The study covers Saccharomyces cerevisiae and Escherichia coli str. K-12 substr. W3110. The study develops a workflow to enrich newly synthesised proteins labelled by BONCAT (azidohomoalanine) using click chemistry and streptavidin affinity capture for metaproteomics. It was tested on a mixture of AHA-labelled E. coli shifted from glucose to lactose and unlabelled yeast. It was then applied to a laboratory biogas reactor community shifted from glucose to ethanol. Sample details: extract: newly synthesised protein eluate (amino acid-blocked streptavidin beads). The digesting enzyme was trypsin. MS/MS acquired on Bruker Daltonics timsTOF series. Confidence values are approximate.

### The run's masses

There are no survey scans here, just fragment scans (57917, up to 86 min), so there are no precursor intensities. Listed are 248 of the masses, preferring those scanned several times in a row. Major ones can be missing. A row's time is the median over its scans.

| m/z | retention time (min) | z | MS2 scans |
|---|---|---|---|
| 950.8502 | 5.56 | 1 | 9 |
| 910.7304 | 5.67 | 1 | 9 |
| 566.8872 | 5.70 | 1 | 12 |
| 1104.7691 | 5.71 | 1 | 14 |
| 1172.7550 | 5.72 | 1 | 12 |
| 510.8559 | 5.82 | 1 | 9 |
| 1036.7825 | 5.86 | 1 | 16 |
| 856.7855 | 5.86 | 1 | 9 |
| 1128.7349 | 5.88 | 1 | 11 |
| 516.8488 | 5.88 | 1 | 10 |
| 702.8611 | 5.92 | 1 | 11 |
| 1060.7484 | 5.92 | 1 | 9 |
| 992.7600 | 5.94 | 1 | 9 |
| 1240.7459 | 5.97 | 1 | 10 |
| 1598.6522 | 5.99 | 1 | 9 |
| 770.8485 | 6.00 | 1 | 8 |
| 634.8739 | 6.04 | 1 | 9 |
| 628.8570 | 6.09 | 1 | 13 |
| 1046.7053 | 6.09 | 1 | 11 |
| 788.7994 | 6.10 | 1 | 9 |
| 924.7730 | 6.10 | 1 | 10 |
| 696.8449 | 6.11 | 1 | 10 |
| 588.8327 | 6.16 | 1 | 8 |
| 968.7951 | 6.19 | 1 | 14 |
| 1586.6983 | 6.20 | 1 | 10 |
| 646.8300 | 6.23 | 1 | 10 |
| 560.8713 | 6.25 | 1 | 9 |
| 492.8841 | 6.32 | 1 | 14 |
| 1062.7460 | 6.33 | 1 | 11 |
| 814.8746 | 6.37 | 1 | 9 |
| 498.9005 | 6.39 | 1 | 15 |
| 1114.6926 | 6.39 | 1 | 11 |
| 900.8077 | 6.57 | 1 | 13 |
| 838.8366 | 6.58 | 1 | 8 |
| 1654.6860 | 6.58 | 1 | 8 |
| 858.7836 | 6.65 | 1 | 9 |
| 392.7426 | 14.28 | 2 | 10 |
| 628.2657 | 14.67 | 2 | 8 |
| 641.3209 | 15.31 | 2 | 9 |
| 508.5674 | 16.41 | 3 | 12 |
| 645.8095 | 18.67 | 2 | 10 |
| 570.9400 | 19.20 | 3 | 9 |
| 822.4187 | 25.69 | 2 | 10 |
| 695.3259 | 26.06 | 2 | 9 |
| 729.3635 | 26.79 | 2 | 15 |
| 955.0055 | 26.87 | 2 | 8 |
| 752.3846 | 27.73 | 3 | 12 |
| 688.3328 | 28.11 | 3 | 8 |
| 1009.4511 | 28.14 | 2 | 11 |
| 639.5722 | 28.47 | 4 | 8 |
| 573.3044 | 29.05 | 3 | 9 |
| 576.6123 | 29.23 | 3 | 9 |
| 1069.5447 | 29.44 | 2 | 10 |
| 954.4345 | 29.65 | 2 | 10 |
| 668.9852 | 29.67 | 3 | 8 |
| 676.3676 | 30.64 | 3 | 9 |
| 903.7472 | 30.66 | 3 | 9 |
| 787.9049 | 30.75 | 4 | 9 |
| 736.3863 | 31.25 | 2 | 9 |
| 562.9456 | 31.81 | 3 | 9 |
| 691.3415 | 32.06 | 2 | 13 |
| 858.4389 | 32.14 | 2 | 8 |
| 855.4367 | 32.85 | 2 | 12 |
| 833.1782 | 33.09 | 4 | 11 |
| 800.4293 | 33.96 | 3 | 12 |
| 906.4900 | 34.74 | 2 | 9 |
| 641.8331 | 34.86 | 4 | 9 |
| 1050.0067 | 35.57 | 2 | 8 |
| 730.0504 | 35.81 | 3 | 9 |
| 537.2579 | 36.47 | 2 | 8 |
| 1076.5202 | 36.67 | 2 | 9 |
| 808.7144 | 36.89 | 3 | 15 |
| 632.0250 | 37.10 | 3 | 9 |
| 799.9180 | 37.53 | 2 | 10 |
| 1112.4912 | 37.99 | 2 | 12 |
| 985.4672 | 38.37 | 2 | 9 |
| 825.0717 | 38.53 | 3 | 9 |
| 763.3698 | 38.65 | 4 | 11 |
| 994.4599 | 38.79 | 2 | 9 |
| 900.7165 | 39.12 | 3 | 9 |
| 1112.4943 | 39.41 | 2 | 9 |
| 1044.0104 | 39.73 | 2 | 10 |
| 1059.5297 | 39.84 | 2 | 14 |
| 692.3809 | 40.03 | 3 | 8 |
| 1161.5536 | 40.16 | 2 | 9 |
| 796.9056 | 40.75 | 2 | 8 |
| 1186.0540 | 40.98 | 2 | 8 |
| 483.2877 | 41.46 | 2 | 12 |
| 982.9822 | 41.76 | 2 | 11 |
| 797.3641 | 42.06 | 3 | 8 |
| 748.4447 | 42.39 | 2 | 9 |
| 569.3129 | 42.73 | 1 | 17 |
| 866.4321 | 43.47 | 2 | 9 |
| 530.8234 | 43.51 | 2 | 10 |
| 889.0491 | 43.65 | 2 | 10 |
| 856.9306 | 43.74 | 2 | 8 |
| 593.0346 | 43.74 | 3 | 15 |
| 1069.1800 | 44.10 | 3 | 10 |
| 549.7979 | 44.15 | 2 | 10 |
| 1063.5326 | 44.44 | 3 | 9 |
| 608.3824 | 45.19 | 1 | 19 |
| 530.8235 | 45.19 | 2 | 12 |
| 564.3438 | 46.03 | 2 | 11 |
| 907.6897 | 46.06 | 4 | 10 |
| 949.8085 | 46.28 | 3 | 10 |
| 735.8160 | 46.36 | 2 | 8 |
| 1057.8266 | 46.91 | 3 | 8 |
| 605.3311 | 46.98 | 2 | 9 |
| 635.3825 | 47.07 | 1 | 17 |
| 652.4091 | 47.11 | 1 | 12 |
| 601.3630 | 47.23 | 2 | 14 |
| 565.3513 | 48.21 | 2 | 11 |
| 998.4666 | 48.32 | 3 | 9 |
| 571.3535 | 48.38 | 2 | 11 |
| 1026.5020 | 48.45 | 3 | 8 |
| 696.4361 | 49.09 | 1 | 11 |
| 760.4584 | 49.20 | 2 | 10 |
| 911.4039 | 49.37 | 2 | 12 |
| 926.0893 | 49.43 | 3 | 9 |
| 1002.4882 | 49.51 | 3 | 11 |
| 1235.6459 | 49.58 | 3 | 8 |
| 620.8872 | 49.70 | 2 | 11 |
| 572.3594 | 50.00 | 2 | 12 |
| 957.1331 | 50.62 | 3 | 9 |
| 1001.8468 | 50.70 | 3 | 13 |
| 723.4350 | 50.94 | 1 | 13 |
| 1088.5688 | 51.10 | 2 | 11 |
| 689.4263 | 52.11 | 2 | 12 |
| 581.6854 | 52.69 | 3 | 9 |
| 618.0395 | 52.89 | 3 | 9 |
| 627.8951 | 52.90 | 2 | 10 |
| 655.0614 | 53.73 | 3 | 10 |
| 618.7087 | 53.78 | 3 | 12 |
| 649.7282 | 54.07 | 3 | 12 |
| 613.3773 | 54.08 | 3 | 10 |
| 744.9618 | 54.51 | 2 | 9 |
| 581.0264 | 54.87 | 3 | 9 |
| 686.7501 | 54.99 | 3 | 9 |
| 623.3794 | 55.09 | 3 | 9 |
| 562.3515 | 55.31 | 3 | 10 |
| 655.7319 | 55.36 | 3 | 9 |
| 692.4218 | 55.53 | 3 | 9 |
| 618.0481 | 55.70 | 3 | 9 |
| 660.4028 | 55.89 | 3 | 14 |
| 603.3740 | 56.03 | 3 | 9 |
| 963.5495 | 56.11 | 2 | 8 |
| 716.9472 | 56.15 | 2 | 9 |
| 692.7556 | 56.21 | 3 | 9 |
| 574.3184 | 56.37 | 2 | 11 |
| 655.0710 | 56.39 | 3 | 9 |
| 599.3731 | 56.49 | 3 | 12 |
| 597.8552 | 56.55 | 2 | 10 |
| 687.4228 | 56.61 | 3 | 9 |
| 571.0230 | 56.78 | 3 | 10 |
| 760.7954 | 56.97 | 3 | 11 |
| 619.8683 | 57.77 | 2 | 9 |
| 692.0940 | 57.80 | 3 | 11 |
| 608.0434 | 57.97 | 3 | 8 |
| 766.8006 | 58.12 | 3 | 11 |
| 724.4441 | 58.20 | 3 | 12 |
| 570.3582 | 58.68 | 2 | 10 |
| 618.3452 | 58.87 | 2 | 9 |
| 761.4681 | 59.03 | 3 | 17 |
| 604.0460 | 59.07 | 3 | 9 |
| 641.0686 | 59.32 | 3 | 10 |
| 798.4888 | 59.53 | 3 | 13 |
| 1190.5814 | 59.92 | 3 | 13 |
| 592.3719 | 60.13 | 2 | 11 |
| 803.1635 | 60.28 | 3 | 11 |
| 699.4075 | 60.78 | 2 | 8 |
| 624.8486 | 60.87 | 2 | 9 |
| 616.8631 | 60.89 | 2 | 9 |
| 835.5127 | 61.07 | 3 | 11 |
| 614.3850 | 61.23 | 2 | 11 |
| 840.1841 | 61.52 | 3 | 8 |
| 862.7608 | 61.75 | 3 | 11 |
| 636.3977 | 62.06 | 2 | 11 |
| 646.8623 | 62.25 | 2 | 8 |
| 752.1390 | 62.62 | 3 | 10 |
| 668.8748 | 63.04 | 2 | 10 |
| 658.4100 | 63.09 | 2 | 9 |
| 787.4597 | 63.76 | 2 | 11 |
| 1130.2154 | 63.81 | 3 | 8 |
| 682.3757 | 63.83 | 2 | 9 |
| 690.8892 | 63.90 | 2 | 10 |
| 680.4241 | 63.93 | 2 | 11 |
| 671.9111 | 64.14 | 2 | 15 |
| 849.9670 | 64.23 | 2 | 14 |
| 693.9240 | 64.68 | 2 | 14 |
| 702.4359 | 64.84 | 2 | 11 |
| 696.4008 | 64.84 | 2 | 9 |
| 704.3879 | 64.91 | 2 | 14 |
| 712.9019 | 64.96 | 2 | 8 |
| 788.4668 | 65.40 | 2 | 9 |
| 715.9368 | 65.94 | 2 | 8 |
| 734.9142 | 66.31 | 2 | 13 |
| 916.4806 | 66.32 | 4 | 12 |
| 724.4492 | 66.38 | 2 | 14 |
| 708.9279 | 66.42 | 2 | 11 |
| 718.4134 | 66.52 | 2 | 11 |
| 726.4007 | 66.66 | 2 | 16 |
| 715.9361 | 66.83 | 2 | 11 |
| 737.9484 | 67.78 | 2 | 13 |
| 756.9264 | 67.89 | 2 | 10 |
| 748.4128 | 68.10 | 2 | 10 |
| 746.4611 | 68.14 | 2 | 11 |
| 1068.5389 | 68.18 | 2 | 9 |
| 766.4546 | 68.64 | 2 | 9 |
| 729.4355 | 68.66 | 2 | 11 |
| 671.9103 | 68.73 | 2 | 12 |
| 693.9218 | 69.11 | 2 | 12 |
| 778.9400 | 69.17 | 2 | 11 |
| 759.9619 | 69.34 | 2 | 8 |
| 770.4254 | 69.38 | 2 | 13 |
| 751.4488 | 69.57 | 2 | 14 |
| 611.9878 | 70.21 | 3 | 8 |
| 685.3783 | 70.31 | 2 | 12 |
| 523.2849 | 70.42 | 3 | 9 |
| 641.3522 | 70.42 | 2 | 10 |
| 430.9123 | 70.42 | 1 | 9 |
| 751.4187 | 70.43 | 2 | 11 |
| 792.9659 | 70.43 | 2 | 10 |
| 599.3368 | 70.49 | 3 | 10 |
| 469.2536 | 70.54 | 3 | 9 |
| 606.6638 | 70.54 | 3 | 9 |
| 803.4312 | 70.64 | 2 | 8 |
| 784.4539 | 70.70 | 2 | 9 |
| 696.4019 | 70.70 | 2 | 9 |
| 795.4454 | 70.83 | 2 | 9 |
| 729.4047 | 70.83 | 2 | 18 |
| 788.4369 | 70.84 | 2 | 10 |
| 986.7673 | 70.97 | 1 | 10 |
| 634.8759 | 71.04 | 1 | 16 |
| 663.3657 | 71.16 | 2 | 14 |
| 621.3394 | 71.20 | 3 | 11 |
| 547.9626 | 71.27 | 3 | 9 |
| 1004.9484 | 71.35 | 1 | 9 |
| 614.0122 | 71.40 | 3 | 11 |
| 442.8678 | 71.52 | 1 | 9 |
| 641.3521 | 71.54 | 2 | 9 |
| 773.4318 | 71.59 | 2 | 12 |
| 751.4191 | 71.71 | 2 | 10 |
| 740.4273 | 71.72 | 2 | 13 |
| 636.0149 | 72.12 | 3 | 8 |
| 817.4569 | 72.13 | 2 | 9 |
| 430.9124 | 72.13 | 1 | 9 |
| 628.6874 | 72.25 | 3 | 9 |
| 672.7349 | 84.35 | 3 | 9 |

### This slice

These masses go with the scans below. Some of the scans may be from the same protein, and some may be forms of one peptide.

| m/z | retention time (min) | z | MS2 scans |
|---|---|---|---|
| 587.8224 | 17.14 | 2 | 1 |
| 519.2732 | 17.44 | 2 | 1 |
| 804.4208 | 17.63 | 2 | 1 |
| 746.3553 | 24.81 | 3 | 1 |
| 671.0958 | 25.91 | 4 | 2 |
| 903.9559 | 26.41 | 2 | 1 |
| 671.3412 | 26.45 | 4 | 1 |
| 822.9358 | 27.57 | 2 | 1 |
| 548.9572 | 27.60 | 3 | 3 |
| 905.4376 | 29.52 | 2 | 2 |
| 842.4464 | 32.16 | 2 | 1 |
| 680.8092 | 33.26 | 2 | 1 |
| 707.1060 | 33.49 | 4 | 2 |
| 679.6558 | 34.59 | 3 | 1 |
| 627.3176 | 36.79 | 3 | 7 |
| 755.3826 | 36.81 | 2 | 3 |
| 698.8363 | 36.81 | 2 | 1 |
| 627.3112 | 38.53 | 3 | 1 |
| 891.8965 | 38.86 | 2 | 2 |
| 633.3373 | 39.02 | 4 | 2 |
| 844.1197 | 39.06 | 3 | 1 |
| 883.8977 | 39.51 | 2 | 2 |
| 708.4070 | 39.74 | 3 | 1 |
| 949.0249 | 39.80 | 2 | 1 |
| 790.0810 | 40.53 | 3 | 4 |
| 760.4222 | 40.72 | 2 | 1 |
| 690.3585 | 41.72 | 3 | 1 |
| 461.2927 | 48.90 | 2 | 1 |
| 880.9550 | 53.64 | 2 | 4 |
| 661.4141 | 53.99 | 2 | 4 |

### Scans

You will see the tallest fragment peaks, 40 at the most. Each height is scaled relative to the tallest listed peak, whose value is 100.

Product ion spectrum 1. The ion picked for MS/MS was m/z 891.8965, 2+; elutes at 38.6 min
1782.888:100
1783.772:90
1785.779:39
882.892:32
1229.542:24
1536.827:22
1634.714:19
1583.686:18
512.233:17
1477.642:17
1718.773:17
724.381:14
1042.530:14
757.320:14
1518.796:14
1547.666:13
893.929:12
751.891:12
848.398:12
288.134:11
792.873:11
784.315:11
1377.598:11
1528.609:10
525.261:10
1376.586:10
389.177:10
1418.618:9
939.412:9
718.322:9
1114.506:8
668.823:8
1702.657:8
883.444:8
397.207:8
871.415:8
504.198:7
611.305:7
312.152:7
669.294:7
Matched peaks: y3 397.21; y4 512.23; y5 611.31; y6 724.38; y7 871.42; y9 1114.51; y10 1229.54; y11 1376.59; y12 1477.64; b6 669.29; b7 784.32; b3-H2O 288.13; b4-H2O 389.18; precursor-H2O^2 882.89; y11+i 1377.60
Top candidate: FSATFDDQM[+15.9949]LVDYSK
Posterior probability: 0.99

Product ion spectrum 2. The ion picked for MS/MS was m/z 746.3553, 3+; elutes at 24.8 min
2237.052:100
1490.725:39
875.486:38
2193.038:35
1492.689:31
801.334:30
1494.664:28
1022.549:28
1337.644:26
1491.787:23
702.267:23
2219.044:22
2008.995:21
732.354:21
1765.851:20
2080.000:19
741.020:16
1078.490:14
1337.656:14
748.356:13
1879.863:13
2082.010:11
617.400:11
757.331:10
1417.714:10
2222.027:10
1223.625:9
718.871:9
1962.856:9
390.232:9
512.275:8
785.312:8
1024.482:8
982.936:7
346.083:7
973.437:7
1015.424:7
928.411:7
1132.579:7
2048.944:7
Matched peaks: -
Top candidate: none found

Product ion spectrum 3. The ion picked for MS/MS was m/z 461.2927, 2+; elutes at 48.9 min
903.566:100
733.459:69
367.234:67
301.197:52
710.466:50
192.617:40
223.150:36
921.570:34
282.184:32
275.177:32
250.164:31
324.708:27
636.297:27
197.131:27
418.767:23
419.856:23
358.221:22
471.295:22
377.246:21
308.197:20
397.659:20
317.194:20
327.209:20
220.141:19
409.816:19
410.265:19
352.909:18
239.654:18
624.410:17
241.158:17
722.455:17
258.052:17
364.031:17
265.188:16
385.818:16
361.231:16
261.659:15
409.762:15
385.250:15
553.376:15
Matched peaks: y6^2 361.23; b3-H2O 282.18
Top candidate: SLVKYALK
Posterior probability: 0.60
Close rivals: something unlisted (0.40)

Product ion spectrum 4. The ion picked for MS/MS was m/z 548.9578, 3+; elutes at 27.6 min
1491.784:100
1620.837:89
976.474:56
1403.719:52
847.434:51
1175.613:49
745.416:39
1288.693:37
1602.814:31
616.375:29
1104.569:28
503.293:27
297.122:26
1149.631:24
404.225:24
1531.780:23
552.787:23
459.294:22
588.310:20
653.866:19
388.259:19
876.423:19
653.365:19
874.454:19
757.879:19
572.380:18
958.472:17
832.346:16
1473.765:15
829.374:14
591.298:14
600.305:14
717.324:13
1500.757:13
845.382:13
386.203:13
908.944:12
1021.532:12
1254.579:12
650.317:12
Matched peaks: y4 388.26; y5 459.29; y6 572.38; y8 847.43; y9 976.47; y10 1104.57; y10^2 552.79; y11 1175.61; y11^2 588.31; y12 1288.69; y13 1403.72; y14 1531.78; b8 958.47; y14-NH3^2 757.88
Top candidate: LQDLAKEC[+57.0215]DLAGAIK
Posterior probability: 0.99

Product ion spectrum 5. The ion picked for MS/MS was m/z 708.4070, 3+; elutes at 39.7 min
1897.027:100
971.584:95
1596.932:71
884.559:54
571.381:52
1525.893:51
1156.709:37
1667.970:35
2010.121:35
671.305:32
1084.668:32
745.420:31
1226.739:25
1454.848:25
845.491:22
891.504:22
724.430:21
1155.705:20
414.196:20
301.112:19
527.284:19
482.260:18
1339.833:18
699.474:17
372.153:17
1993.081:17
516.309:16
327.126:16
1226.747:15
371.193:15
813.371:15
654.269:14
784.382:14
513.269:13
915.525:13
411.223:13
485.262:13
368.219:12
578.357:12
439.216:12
Matched peaks: y5 571.38; y6 699.47; y8 884.56; y9 971.58; y10 1084.67; y11 1155.71; y11^2 578.36; y12 1226.75; y13 1339.83; y14 1454.85; y15 1525.89; y16 1596.93; y17 1667.97; y18^2 891.50; y19 1897.03; y20 2010.12; b5 527.28; b8 784.38; y20-NH3 1993.08; b4-NH3 439.22; int DNA 301.11; int AADL 371.19; int DNAA 372.15; int LDNA 414.20
Top candidate: LLDNAAADLAAISGQKPLITK
Posterior probability: 0.99

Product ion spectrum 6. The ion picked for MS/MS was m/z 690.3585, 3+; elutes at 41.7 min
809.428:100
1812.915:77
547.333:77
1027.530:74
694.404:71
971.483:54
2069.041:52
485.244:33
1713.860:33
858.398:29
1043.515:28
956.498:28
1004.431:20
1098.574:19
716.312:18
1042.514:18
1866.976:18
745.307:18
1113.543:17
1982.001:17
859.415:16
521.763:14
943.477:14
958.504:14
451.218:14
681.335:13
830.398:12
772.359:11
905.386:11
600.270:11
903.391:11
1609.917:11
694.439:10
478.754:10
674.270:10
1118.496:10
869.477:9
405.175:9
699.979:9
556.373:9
Matched peaks: y4 547.33; y5 694.40; y6 809.43; y7 956.50; y7^2 478.75; y8 1027.53; y9 1098.57; y15^2 869.48; y16 1866.98; y17 1982.00; b6 674.27; b7 745.31; b8 858.40; b9 971.48; b10 1042.51; b10^2 521.76; b11 1113.54; a8 830.40; a9 943.48; precursor 2069.04; int AAFD 405.18
Top candidate: SDEEGRALLAAFDFPFRK
Posterior probability: 0.90

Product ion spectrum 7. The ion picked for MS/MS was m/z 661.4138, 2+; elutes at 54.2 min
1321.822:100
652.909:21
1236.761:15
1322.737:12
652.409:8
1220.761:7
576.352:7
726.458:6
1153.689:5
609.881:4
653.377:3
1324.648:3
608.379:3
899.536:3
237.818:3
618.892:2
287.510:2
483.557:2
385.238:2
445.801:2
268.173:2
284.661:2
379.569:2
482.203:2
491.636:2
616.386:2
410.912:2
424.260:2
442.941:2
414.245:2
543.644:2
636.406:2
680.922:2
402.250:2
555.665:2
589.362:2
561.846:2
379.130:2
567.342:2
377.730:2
Matched peaks: b4 424.26; precursor-H2O^2 652.41; precursor-NH3^2 652.91; precursor 1321.82
Top candidate: NLPVLLALIGIW
Posterior probability: 0.35
Close rivals: something unlisted (0.65)

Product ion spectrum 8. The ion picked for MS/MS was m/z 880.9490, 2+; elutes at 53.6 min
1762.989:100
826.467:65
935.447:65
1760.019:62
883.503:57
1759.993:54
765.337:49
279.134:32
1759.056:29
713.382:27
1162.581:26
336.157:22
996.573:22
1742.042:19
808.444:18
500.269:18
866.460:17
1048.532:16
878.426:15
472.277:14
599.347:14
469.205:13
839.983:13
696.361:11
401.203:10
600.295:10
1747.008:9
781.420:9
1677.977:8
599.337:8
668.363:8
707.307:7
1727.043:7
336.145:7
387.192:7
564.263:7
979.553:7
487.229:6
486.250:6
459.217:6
Matched peaks: y2 279.13; y3 336.16; y5 564.26; y8 765.34; y9 878.43; y10 935.45; y11 1048.53; y12 1162.58; b4 401.20; b5 500.27; b6 599.34; b7 713.38; b8 826.47; b10 996.57; b7-NH3 696.36; b9-NH3 866.46; b10-NH3 979.55; a5 472.28
Top candidate: AITDVVNIGIGGSDLGPY
Posterior probability: 0.99

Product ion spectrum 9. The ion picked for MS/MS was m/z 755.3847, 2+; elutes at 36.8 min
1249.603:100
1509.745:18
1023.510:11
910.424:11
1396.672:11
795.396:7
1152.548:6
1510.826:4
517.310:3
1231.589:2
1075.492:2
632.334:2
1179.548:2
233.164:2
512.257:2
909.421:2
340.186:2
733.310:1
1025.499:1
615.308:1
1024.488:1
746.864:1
Matched peaks: y4 517.31; y5 632.33; y6 795.40; y7 910.42; y8 1023.51; y8^2 512.26; y9 1152.55; y10 1249.60; y11 1396.67; y5-NH3 615.31; y10-H2O 1231.59; a2 233.16; precursor-NH3^2 746.86; precursor 1509.75; int PEI 340.19
Top candidate: IFPEIDYDKVDR
Posterior probability: 0.99

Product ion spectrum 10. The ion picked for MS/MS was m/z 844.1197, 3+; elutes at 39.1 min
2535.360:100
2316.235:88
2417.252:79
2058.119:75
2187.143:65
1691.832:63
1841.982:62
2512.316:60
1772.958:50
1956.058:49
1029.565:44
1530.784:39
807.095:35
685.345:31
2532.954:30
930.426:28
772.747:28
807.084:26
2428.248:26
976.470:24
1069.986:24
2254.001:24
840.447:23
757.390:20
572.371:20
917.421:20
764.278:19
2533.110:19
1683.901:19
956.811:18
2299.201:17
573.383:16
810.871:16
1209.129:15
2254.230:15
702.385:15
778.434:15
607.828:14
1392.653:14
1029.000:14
Compared with scan 4, this peptide measures about 885.49 Da heavier. The peaks in common include that scan's y6 and y9. Shifted by that mass: scan 4's y14 to 2417.25 (y22 here).
Matched peaks: y6 572.37; y9 976.47; y16 1772.96; y19 2058.12; y19^2 1029.57; y20 2187.14; y21 2316.24; y22 2417.25; y22^2 1209.13; b15 1683.90; y14-H2O^2 757.39; y21-NH3 2299.20
Top candidate: ITEETLAKLQDLAKEC[+57.0215]DLAGAIK
Posterior probability: 0.90

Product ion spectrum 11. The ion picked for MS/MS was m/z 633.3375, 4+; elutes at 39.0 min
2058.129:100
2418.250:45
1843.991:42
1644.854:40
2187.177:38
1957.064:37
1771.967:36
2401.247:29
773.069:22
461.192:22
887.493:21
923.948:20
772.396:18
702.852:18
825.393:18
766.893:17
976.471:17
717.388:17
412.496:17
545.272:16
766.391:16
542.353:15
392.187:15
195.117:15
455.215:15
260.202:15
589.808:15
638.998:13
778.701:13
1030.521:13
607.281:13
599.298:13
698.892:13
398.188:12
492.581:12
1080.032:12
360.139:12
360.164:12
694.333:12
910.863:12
Same neutral mass as scan 10, at another charge and at about the same time. Shared peaks include scan 10's y9, y19 and y20.
Matched peaks: y9 976.47; y14^2 766.39; y15 1644.85; y17 1843.99; y18 1957.06; y19 2058.13; y20 2187.18; b4-H2O 455.22; int TEE 360.14; y14^2+i 766.89
Top candidate: ITEETLAKLQDLAKEC[+57.0215]DLAGAIK
Posterior probability: 0.90

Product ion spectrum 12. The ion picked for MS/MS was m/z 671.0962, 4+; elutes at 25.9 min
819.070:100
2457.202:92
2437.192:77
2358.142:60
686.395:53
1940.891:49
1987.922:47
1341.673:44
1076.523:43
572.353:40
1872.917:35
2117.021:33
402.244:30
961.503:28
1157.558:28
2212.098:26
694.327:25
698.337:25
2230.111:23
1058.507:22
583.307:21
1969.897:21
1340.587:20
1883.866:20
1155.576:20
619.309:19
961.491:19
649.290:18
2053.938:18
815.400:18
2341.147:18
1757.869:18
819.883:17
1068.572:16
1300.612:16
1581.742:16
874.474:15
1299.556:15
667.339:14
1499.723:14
Matched peaks: y3 402.24; y5 572.35; y6 686.40; y8 874.47; y9 961.50; y10 1076.52; y12 1300.61; y13^2 694.33; y15^2 815.40; y16 1757.87; y17 1872.92; y18 1987.92; y19^2 1058.51; y21 2358.14; y22^3 819.07; y18-H2O 1969.90; y20-NH3 2212.10; y21-NH3 2341.15; y22-H2O 2437.19; int PELKD 583.31; int PELKDD 698.34
Top candidate: ILPELKDDKEISSHDSSTNGLINR
Posterior probability: 0.99

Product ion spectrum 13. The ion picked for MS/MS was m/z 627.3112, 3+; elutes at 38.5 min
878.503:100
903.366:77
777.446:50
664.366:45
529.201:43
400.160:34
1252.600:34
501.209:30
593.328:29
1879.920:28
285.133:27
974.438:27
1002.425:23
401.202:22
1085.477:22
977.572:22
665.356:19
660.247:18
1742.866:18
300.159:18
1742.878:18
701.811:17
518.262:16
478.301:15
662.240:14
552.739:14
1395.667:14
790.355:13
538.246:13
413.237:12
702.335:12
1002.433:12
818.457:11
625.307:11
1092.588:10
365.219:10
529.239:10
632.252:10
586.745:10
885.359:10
Matched peaks: y3 365.22; y4 478.30; y5 593.33; y6 664.37; y7 777.45; y8 878.50; y9 977.57; y10 1092.59; y15 1742.87; b2 285.13; b3 400.16; b4 529.20; b5 660.25; b7 903.37; b8 1002.43; b12^2 701.81; b7-H2O 885.36; b9-H2O 1085.48; a4 501.21; a5 632.25; a8 974.44; precursor 1879.92; int TIAD 401.20; int IADL 413.24
Top candidate: HFDEMKDVTIADLFAK
Posterior probability: 0.99

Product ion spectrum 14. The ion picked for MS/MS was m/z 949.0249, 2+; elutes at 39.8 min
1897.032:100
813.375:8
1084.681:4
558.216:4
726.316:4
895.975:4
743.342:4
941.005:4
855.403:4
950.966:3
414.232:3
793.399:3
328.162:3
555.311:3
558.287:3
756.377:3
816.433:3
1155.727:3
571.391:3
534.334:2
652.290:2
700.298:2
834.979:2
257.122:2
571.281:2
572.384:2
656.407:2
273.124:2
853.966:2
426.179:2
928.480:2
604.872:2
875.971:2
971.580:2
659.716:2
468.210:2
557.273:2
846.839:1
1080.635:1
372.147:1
Compared with scan 5, the neutral mass is about 226.16 Da lighter. The peaks in common include scan 5's y5, y9, y10 and y11. Shifted by that mass: that scan's b8 to 558.22 (b6 here).
Matched peaks: y5 571.39; y9 971.58; y10 1084.68; y11 1155.73; b4 372.15; b6 558.22; b9 813.38; b18^2 875.97; y10-NH3^2 534.33; y12-H2O^2 604.87; b17-H2O^2 816.43; a3 273.12; precursor 1897.03
Top candidate: DNAAADLAAISGQKPLITK
Posterior probability: 0.90

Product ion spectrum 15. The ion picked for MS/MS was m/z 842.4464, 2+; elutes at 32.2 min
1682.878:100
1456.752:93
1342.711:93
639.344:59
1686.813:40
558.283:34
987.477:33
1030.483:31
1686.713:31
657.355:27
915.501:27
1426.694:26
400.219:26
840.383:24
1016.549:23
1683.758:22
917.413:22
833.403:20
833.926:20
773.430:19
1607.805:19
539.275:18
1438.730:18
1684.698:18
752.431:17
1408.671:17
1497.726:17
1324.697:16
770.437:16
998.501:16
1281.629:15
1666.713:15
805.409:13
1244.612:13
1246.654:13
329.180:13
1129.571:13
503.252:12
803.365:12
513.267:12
Matched peaks: y6 773.43; y8 915.50; y9 1016.55; y12 1342.71; y13 1456.75; y12-H2O 1324.70; y13-H2O 1438.73; precursor-NH3^2 833.93
Top candidate: NINPTQTAAWQALQK
Posterior probability: 0.90

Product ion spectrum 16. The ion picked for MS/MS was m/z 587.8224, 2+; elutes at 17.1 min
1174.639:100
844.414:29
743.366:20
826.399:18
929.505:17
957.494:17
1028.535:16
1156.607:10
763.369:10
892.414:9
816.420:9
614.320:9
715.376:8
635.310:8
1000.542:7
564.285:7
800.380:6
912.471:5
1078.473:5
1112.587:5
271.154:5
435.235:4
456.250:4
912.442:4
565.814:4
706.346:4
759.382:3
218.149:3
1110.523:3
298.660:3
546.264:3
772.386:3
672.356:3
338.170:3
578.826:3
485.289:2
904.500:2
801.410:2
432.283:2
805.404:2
Matched peaks: y2 218.15; y4 432.28; y8 904.50; b2 271.15; b4 485.29; b5 614.32; b6 743.37; b7 844.41; b8 957.49; b9 1028.54; y6-H2O 672.36; b5-H2O^2 298.66; b7-H2O 826.40; a6 715.38; a7 816.42; a8 929.51; a9 1000.54; precursor-H2O^2 578.83; precursor 1174.64
Top candidate: NRITEETLAK
Posterior probability: 0.99

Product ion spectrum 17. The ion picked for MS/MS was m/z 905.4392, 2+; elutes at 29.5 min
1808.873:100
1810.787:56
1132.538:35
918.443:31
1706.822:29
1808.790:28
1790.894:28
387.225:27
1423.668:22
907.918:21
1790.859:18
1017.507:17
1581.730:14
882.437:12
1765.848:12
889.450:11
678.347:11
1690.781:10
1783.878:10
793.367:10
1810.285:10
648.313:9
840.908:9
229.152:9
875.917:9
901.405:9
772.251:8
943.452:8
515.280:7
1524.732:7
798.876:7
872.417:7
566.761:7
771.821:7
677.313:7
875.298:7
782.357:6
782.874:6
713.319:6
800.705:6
Matched peaks: y2 229.15; y4 387.23; y5 515.28; y6 678.35; y7 793.37; b5 648.31; b8 918.44; b9 1017.51; b10 1132.54; b12 1423.67; b13 1524.73; b14 1581.73; b8-NH3 901.41; b14-H2O^2 782.36
Top candidate: YVDRNGNVVDYQTGPI
Posterior probability: 0.99

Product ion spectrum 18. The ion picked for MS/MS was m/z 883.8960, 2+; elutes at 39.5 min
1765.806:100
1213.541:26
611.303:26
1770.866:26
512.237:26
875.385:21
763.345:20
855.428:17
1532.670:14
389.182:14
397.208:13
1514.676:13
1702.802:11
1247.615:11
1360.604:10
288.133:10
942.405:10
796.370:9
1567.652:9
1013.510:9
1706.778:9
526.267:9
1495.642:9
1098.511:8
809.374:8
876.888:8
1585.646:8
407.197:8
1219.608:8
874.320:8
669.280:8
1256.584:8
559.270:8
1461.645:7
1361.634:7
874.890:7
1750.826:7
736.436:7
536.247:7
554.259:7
Against scan 1, this peptide measures about 16.00 Da lighter. The peaks in common include scan 1's b6, y3, y4 and y5. Shifted by that mass: that scan's y7 to 855.43, y9 to 1098.51, y10 to 1213.54, y11 to 1360.60, y12 to 1461.65.
Matched peaks: y3 397.21; y4 512.24; y5 611.30; y7 855.43; y9 1098.51; y10 1213.54; y11 1360.60; y12 1461.65; y13 1532.67; b4 407.20; b5 554.26; b6 669.28; y13-H2O 1514.68; b3-H2O 288.13; b4-H2O 389.18; b5-H2O 536.25; a5 526.27; precursor-H2O^2 874.89; precursor-NH3^2 875.39
Top candidate: FSATFDDQMLVDYSK
Posterior probability: 0.99

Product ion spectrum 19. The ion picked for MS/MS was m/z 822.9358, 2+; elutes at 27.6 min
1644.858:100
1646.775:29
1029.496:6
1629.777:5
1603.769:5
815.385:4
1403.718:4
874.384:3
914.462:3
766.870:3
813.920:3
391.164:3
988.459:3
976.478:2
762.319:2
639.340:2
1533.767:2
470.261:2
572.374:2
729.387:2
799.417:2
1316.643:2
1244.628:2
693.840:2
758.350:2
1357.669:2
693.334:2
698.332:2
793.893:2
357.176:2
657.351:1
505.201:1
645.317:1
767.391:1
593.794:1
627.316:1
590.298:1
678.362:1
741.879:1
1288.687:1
The same neutral mass as scan 4, in a different charge state and at about the same time. Shared peaks include scan 4's y6, y9, y12 and y13.
Matched peaks: y6 572.37; y9 976.48; y12 1288.69; y13 1403.72; b3 357.18; b4 470.26; b10^2 593.79; b13^2 693.33; y13-NH3^2 693.84; precursor-H2O^2 813.92; precursor 1644.86
Top candidate: LQDLAKEC[+57.0215]DLAGAIK
Posterior probability: 0.90

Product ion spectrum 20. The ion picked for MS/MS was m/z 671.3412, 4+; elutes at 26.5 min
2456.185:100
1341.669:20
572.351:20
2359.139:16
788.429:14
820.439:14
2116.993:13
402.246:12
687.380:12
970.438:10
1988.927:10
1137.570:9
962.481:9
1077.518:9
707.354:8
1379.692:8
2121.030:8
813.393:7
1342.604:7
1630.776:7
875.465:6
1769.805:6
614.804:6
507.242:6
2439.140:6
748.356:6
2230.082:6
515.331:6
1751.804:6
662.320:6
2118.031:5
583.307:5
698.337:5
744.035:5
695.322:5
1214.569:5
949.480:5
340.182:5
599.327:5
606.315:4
Against scan 12, this peptide measures about 0.98 Da heavier. The peaks in common include scan 12's y3 and y5. Shifted by that mass: that scan's y6 to 687.38, y8 to 875.47, y9 to 962.48, y10 to 1077.52, y18 to 1988.93.
Matched peaks: y3 402.25; y4 515.33; y5 572.35; y6 687.38; y7 788.43; y8 875.47; y9 962.48; y10 1077.52; y11 1214.57; y15 1630.78; y18 1988.93; y19 2116.99; y20 2230.08; y20^3 744.04; y21 2359.14; y22 2456.19; y22^4 614.80; y22-NH3 2439.14; int PELKD 583.31; int PELKDD 698.34
Top candidate: ILPELKDDKEISSHDSSTN[+0.9840]GLINR
Posterior probability: 0.99

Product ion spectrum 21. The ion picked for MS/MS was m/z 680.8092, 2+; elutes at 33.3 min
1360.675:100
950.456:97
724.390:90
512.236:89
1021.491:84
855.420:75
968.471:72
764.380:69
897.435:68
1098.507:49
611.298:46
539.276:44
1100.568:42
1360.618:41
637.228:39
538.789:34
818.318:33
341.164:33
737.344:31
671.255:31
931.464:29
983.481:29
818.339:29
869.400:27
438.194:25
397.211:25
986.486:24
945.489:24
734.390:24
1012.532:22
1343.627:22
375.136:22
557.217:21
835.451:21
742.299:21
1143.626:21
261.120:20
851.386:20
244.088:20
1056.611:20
Relative to scan 18, this peptide measures about 406.17 Da lighter. Shared peaks include scan 18's y3, y4, y5, y7 and y9.
Matched peaks: y3 397.21; y4 512.24; y5 611.30; y6 724.39; y7 855.42; y8 983.48; y9 1098.51; b5 637.23
Top candidate: FDDQMLVDYSK
Posterior probability: 0.99

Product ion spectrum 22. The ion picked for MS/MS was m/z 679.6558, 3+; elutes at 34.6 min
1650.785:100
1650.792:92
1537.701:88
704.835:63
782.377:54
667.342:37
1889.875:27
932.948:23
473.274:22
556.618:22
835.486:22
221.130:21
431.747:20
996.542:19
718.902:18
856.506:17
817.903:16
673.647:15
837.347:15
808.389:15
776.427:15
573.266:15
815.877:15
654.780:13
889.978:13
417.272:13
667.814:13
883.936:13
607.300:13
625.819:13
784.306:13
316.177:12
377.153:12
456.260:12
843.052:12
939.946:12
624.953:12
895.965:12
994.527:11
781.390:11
Matched peaks: y5 667.34; y6 782.38; y8 994.53; y13^2 815.88; y16 1889.88; b7 784.31; precursor-H2O^3 673.65
Top candidate: FSATFDDQMLVDYSKNR
Posterior probability: 0.90

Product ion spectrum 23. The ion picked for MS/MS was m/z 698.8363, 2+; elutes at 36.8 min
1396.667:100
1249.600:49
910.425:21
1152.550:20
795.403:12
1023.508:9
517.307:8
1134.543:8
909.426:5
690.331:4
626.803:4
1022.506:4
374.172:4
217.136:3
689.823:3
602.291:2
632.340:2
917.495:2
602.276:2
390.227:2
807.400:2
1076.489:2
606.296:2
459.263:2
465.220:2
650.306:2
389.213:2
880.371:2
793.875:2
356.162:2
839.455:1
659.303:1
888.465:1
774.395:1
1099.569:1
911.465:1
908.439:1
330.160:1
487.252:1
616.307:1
Relative to scan 9, the neutral mass is about 113.10 Da lighter. Recurring here: that scan's y4, y5, y6, y7, y8, y9 and y10.
Matched peaks: y3 389.21; y4 517.31; y5 632.34; y6 795.40; y7 910.43; y8 1023.51; y9 1152.55; y10 1249.60; b3 374.17; b4 487.25; b5 602.28; b7 880.37; y9-H2O 1134.54; y10-H2O^2 616.31; b3-H2O 356.16; a2 217.14; a4 459.26; precursor-NH3^2 690.33; precursor 1396.67
Top candidate: FPEIDYDKVDR
Posterior probability: 0.99

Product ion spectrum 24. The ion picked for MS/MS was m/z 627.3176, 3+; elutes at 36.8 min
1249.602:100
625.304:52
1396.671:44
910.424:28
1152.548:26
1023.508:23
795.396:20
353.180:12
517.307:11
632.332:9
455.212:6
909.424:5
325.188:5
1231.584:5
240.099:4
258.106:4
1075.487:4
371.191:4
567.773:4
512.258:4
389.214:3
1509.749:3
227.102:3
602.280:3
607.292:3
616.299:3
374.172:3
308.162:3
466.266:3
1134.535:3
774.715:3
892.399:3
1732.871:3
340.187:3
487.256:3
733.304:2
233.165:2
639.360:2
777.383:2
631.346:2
Against scan 9, the neutral mass is about 370.18 Da heavier. Recurring here: scan 9's y5, y6, y7, y8, y8^2, y9, y10 and y11.
Matched peaks: y3 389.21; y4 517.31; y5 632.33; y6 795.40; y7 910.42; y8 1023.51; y8^2 512.26; y9 1152.55; y10 1249.60; y10^2 625.30; y11 1396.67; y12 1509.75; b2 258.11; b3 371.19; b5 631.35; y6-H2O 777.38; y9-H2O 1134.54; y9-H2O^2 567.77; y10-H2O^2 616.30; y14-H2O 1732.87; b2-H2O 240.10; b3-H2O 353.18; b4-H2O 466.27; b10-NH3 1231.58; int PE 227.10; int PEI 340.19; int FPE 374.17; int PEID 455.21; int IFPE 487.26; int PEIDYD 733.30
Top candidate: EQIIFPEIDYDKVDR
Posterior probability: 0.99

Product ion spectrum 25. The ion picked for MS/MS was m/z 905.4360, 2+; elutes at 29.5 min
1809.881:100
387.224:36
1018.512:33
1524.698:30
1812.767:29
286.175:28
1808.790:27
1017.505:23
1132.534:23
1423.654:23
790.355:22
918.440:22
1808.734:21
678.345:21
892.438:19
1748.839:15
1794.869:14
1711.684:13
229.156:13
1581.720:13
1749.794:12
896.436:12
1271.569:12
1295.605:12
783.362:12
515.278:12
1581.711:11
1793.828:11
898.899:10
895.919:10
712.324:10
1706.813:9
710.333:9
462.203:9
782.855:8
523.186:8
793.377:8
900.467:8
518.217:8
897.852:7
The same precursor as scan 17 and at about the same time. Recurring here: that scan's b10, b12, b14, y2, y4, y5, y6 and y7.
Matched peaks: y2 229.16; y3 286.18; y4 387.22; y5 515.28; y6 678.35; y7 793.38; y8 892.44; b8 918.44; b9 1017.51; b10 1132.53; b11 1295.61; b12 1423.65; b12^2 712.32; b13 1524.70; b14 1581.72; b14-NH3^2 782.86; precursor-H2O^2 896.44; precursor 1809.88; b14-NH3^2+i 783.36
Top candidate: YVDRNGNVVDYQTGPI
Posterior probability: 0.90

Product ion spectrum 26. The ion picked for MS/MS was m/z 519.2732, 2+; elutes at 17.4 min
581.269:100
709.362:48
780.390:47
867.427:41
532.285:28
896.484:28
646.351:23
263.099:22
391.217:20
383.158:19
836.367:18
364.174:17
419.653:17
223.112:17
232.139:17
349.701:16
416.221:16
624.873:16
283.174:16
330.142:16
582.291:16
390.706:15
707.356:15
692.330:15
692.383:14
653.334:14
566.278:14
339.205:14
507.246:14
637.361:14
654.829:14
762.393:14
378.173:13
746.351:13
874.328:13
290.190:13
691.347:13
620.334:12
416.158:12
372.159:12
Matched peaks: y2 232.14; y5 581.27; y6 709.36; y7 780.39; y7^2 390.71; y8 867.43; y3-NH3 330.14; y6-H2O 691.35; y6-NH3 692.33; y7-H2O 762.39
Top candidate: GLSAKSFDGR
Posterior probability: 0.99

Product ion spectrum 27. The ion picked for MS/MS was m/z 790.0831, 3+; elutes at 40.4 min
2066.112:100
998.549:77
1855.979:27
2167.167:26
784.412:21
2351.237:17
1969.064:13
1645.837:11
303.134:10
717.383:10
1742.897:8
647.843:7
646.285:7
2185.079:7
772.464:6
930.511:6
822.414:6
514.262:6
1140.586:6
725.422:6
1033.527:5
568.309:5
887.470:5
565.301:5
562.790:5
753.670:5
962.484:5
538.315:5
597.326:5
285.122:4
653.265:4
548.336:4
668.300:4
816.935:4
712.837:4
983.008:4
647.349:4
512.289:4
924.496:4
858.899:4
Matched peaks: y7 772.46; y9 998.55; y10^2 565.30; y15^2 822.41; y16 1742.90; y17 1855.98; y18 1969.06; y19 2066.11; y20 2167.17; b7 725.42; b11 1140.59; b3-H2O 285.12; precursor-NH3^3 784.41
Top candidate: SNTPILVDGKDVMPEVNAVLEK
Posterior probability: 0.90

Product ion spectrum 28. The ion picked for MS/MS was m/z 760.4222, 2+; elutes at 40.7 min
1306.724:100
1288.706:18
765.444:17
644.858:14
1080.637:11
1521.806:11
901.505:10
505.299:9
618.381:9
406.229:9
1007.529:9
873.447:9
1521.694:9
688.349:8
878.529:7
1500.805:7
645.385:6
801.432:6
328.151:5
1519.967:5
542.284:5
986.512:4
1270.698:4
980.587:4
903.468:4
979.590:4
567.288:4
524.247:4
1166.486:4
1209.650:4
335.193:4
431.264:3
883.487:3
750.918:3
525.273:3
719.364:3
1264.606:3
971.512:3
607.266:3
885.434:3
Matched peaks: y3 335.19; y4 406.23; y5 505.30; y6 618.38; y7 765.44; y8 878.53; y9 979.59; y10 1080.64; y11 1209.65; y12 1306.72; y8-NH3^2 431.26; y12-H2O 1288.71; y12-H2O^2 644.86; b8-NH3 885.43; int PET 328.15; int PETTL 542.28; y9+i 980.59
Top candidate: VNPETTLFLVASKT
Posterior probability: 0.99

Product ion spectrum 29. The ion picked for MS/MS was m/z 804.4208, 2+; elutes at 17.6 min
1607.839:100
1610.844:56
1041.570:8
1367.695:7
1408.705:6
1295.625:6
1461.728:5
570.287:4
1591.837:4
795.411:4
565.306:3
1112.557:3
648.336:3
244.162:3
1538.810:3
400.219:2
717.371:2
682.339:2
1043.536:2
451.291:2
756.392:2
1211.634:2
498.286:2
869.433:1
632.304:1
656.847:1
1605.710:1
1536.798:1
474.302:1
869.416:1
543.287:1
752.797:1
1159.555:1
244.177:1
Matched peaks: y8 1043.54; y10 1295.63; y11 1408.71; y12 1536.80; b5 565.31; b10^2 632.30; b12 1461.73; precursor-H2O^2 795.41; precursor 1607.84
Top candidate: AKLHDYYKDEVVK
Posterior probability: 0.90

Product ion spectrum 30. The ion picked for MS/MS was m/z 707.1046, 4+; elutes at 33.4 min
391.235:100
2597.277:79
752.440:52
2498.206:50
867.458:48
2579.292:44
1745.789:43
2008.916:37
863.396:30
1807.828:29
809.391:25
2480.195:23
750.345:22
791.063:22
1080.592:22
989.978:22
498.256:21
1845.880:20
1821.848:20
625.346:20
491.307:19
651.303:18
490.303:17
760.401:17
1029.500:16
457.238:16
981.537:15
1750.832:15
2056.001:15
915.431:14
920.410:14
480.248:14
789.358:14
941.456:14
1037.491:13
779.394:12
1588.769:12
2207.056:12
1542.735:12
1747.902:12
Matched peaks: y3 391.24; y4 490.30; y6 752.44; y7 867.46; y11^2 625.35; y21 2498.21; y22 2597.28; b4 457.24; b16 1845.88; b18^2 1037.49; y21-H2O 2480.20; y22-H2O 2579.29; b18-H2O 2056.00; int PATLD 498.26
Top candidate: EVVEQEYRDQGKDPATLDYVVPFK
Posterior probability: 0.90

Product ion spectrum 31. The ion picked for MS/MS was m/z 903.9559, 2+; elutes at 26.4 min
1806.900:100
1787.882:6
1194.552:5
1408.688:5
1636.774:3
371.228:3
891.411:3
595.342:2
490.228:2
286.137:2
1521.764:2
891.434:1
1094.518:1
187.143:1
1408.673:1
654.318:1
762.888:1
Matched peaks: y4 490.23; y8 891.41; y11 1194.55; y12^2 654.32; y13 1408.69; y14 1521.76; y15 1636.77; b3 286.14; b6-H2O 595.34; precursor 1806.90
Top candidate: GLDITITTTAKSDEEGR
Posterior probability: 0.90

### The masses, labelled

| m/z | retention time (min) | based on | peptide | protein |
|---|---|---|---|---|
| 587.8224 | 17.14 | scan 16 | NRITEETLAK | pgi |
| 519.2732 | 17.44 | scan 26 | GLSAKSFDGR | rplE |
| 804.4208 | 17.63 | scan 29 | AKLHDYYKDEVVK | rplE |
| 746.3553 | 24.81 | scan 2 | no label | - |
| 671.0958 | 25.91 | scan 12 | ILPELKDDKEISSHDSSTNGLINR | pgi |
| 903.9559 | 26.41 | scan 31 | GLDITITTTAKSDEEGR | rplE |
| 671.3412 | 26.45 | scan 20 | ILPELKDDKEISSHDSSTN[+0.9840]GLINR | pgi |
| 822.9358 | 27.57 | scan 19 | LQDLAKEC[+57.0215]DLAGAIK | pgi |
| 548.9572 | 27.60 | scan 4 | LQDLAKEC[+57.0215]DLAGAIK | pgi |
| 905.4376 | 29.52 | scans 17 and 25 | YVDRNGNVVDYQTGPI | pgi |
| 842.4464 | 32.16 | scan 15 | NINPTQTAAWQALQK | pgi |
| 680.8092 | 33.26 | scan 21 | FDDQMLVDYSK | pgi |
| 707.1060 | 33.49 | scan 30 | EVVEQEYRDQGKDPATLDYVVPFK | pgi |
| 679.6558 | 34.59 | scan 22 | FSATFDDQMLVDYSKNR | pgi |
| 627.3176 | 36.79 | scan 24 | EQIIFPEIDYDKVDR | rplE |
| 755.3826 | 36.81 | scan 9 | IFPEIDYDKVDR | rplE |
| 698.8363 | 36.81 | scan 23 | FPEIDYDKVDR | rplE |
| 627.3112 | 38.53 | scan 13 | HFDEMKDVTIADLFAK | pgi |
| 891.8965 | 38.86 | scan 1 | FSATFDDQM[+15.9949]LVDYSK | pgi |
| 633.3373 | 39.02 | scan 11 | ITEETLAKLQDLAKEC[+57.0215]DLAGAIK | pgi |
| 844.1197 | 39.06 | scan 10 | ITEETLAKLQDLAKEC[+57.0215]DLAGAIK | pgi |
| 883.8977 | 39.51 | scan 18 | FSATFDDQMLVDYSK | pgi |
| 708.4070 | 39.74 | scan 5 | LLDNAAADLAAISGQKPLITK | rplE |
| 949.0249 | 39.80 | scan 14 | DNAAADLAAISGQKPLITK | rplE |
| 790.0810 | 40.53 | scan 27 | SNTPILVDGKDVMPEVNAVLEK | pgi |
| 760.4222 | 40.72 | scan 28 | VNPETTLFLVASKT | pgi |
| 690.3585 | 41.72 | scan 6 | SDEEGRALLAAFDFPFRK | rplE |
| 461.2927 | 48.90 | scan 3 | SLVKYALK (uncertain) | site-specific DNA-methyltransferase (adenine-specific) (Q8XC72), if the peptide is right |
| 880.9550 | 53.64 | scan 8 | AITDVVNIGIGGSDLGPY | pgi |
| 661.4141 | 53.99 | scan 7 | NLPVLLALIGIW (only a guess) | pgi, if the peptide is right |

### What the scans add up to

- Scans 1, 4, 8, 10, 11, 12, 13, 15, 16, 17, 18, 19, 20, 21, 22, 25, 27, 28 and 30: 14 peptides of Glucose-6-phosphate isomerase (pgi, P0A6T2). These scans cover residues 3-33, 41-80, 105-126, 146-163, 196-209, 360-375, 438-461 and 520-543 of its 549 residues. Scan 7 may belong here too.
- Scans 5, 6, 9, 14, 23, 24, 26, 29 and 31: 9 peptides of Large ribosomal subunit protein uL5 (rplE, P62401). These scans cover residues 2-14, 49-69, 116-125, 134-148 and 151-179 of its 179 residues.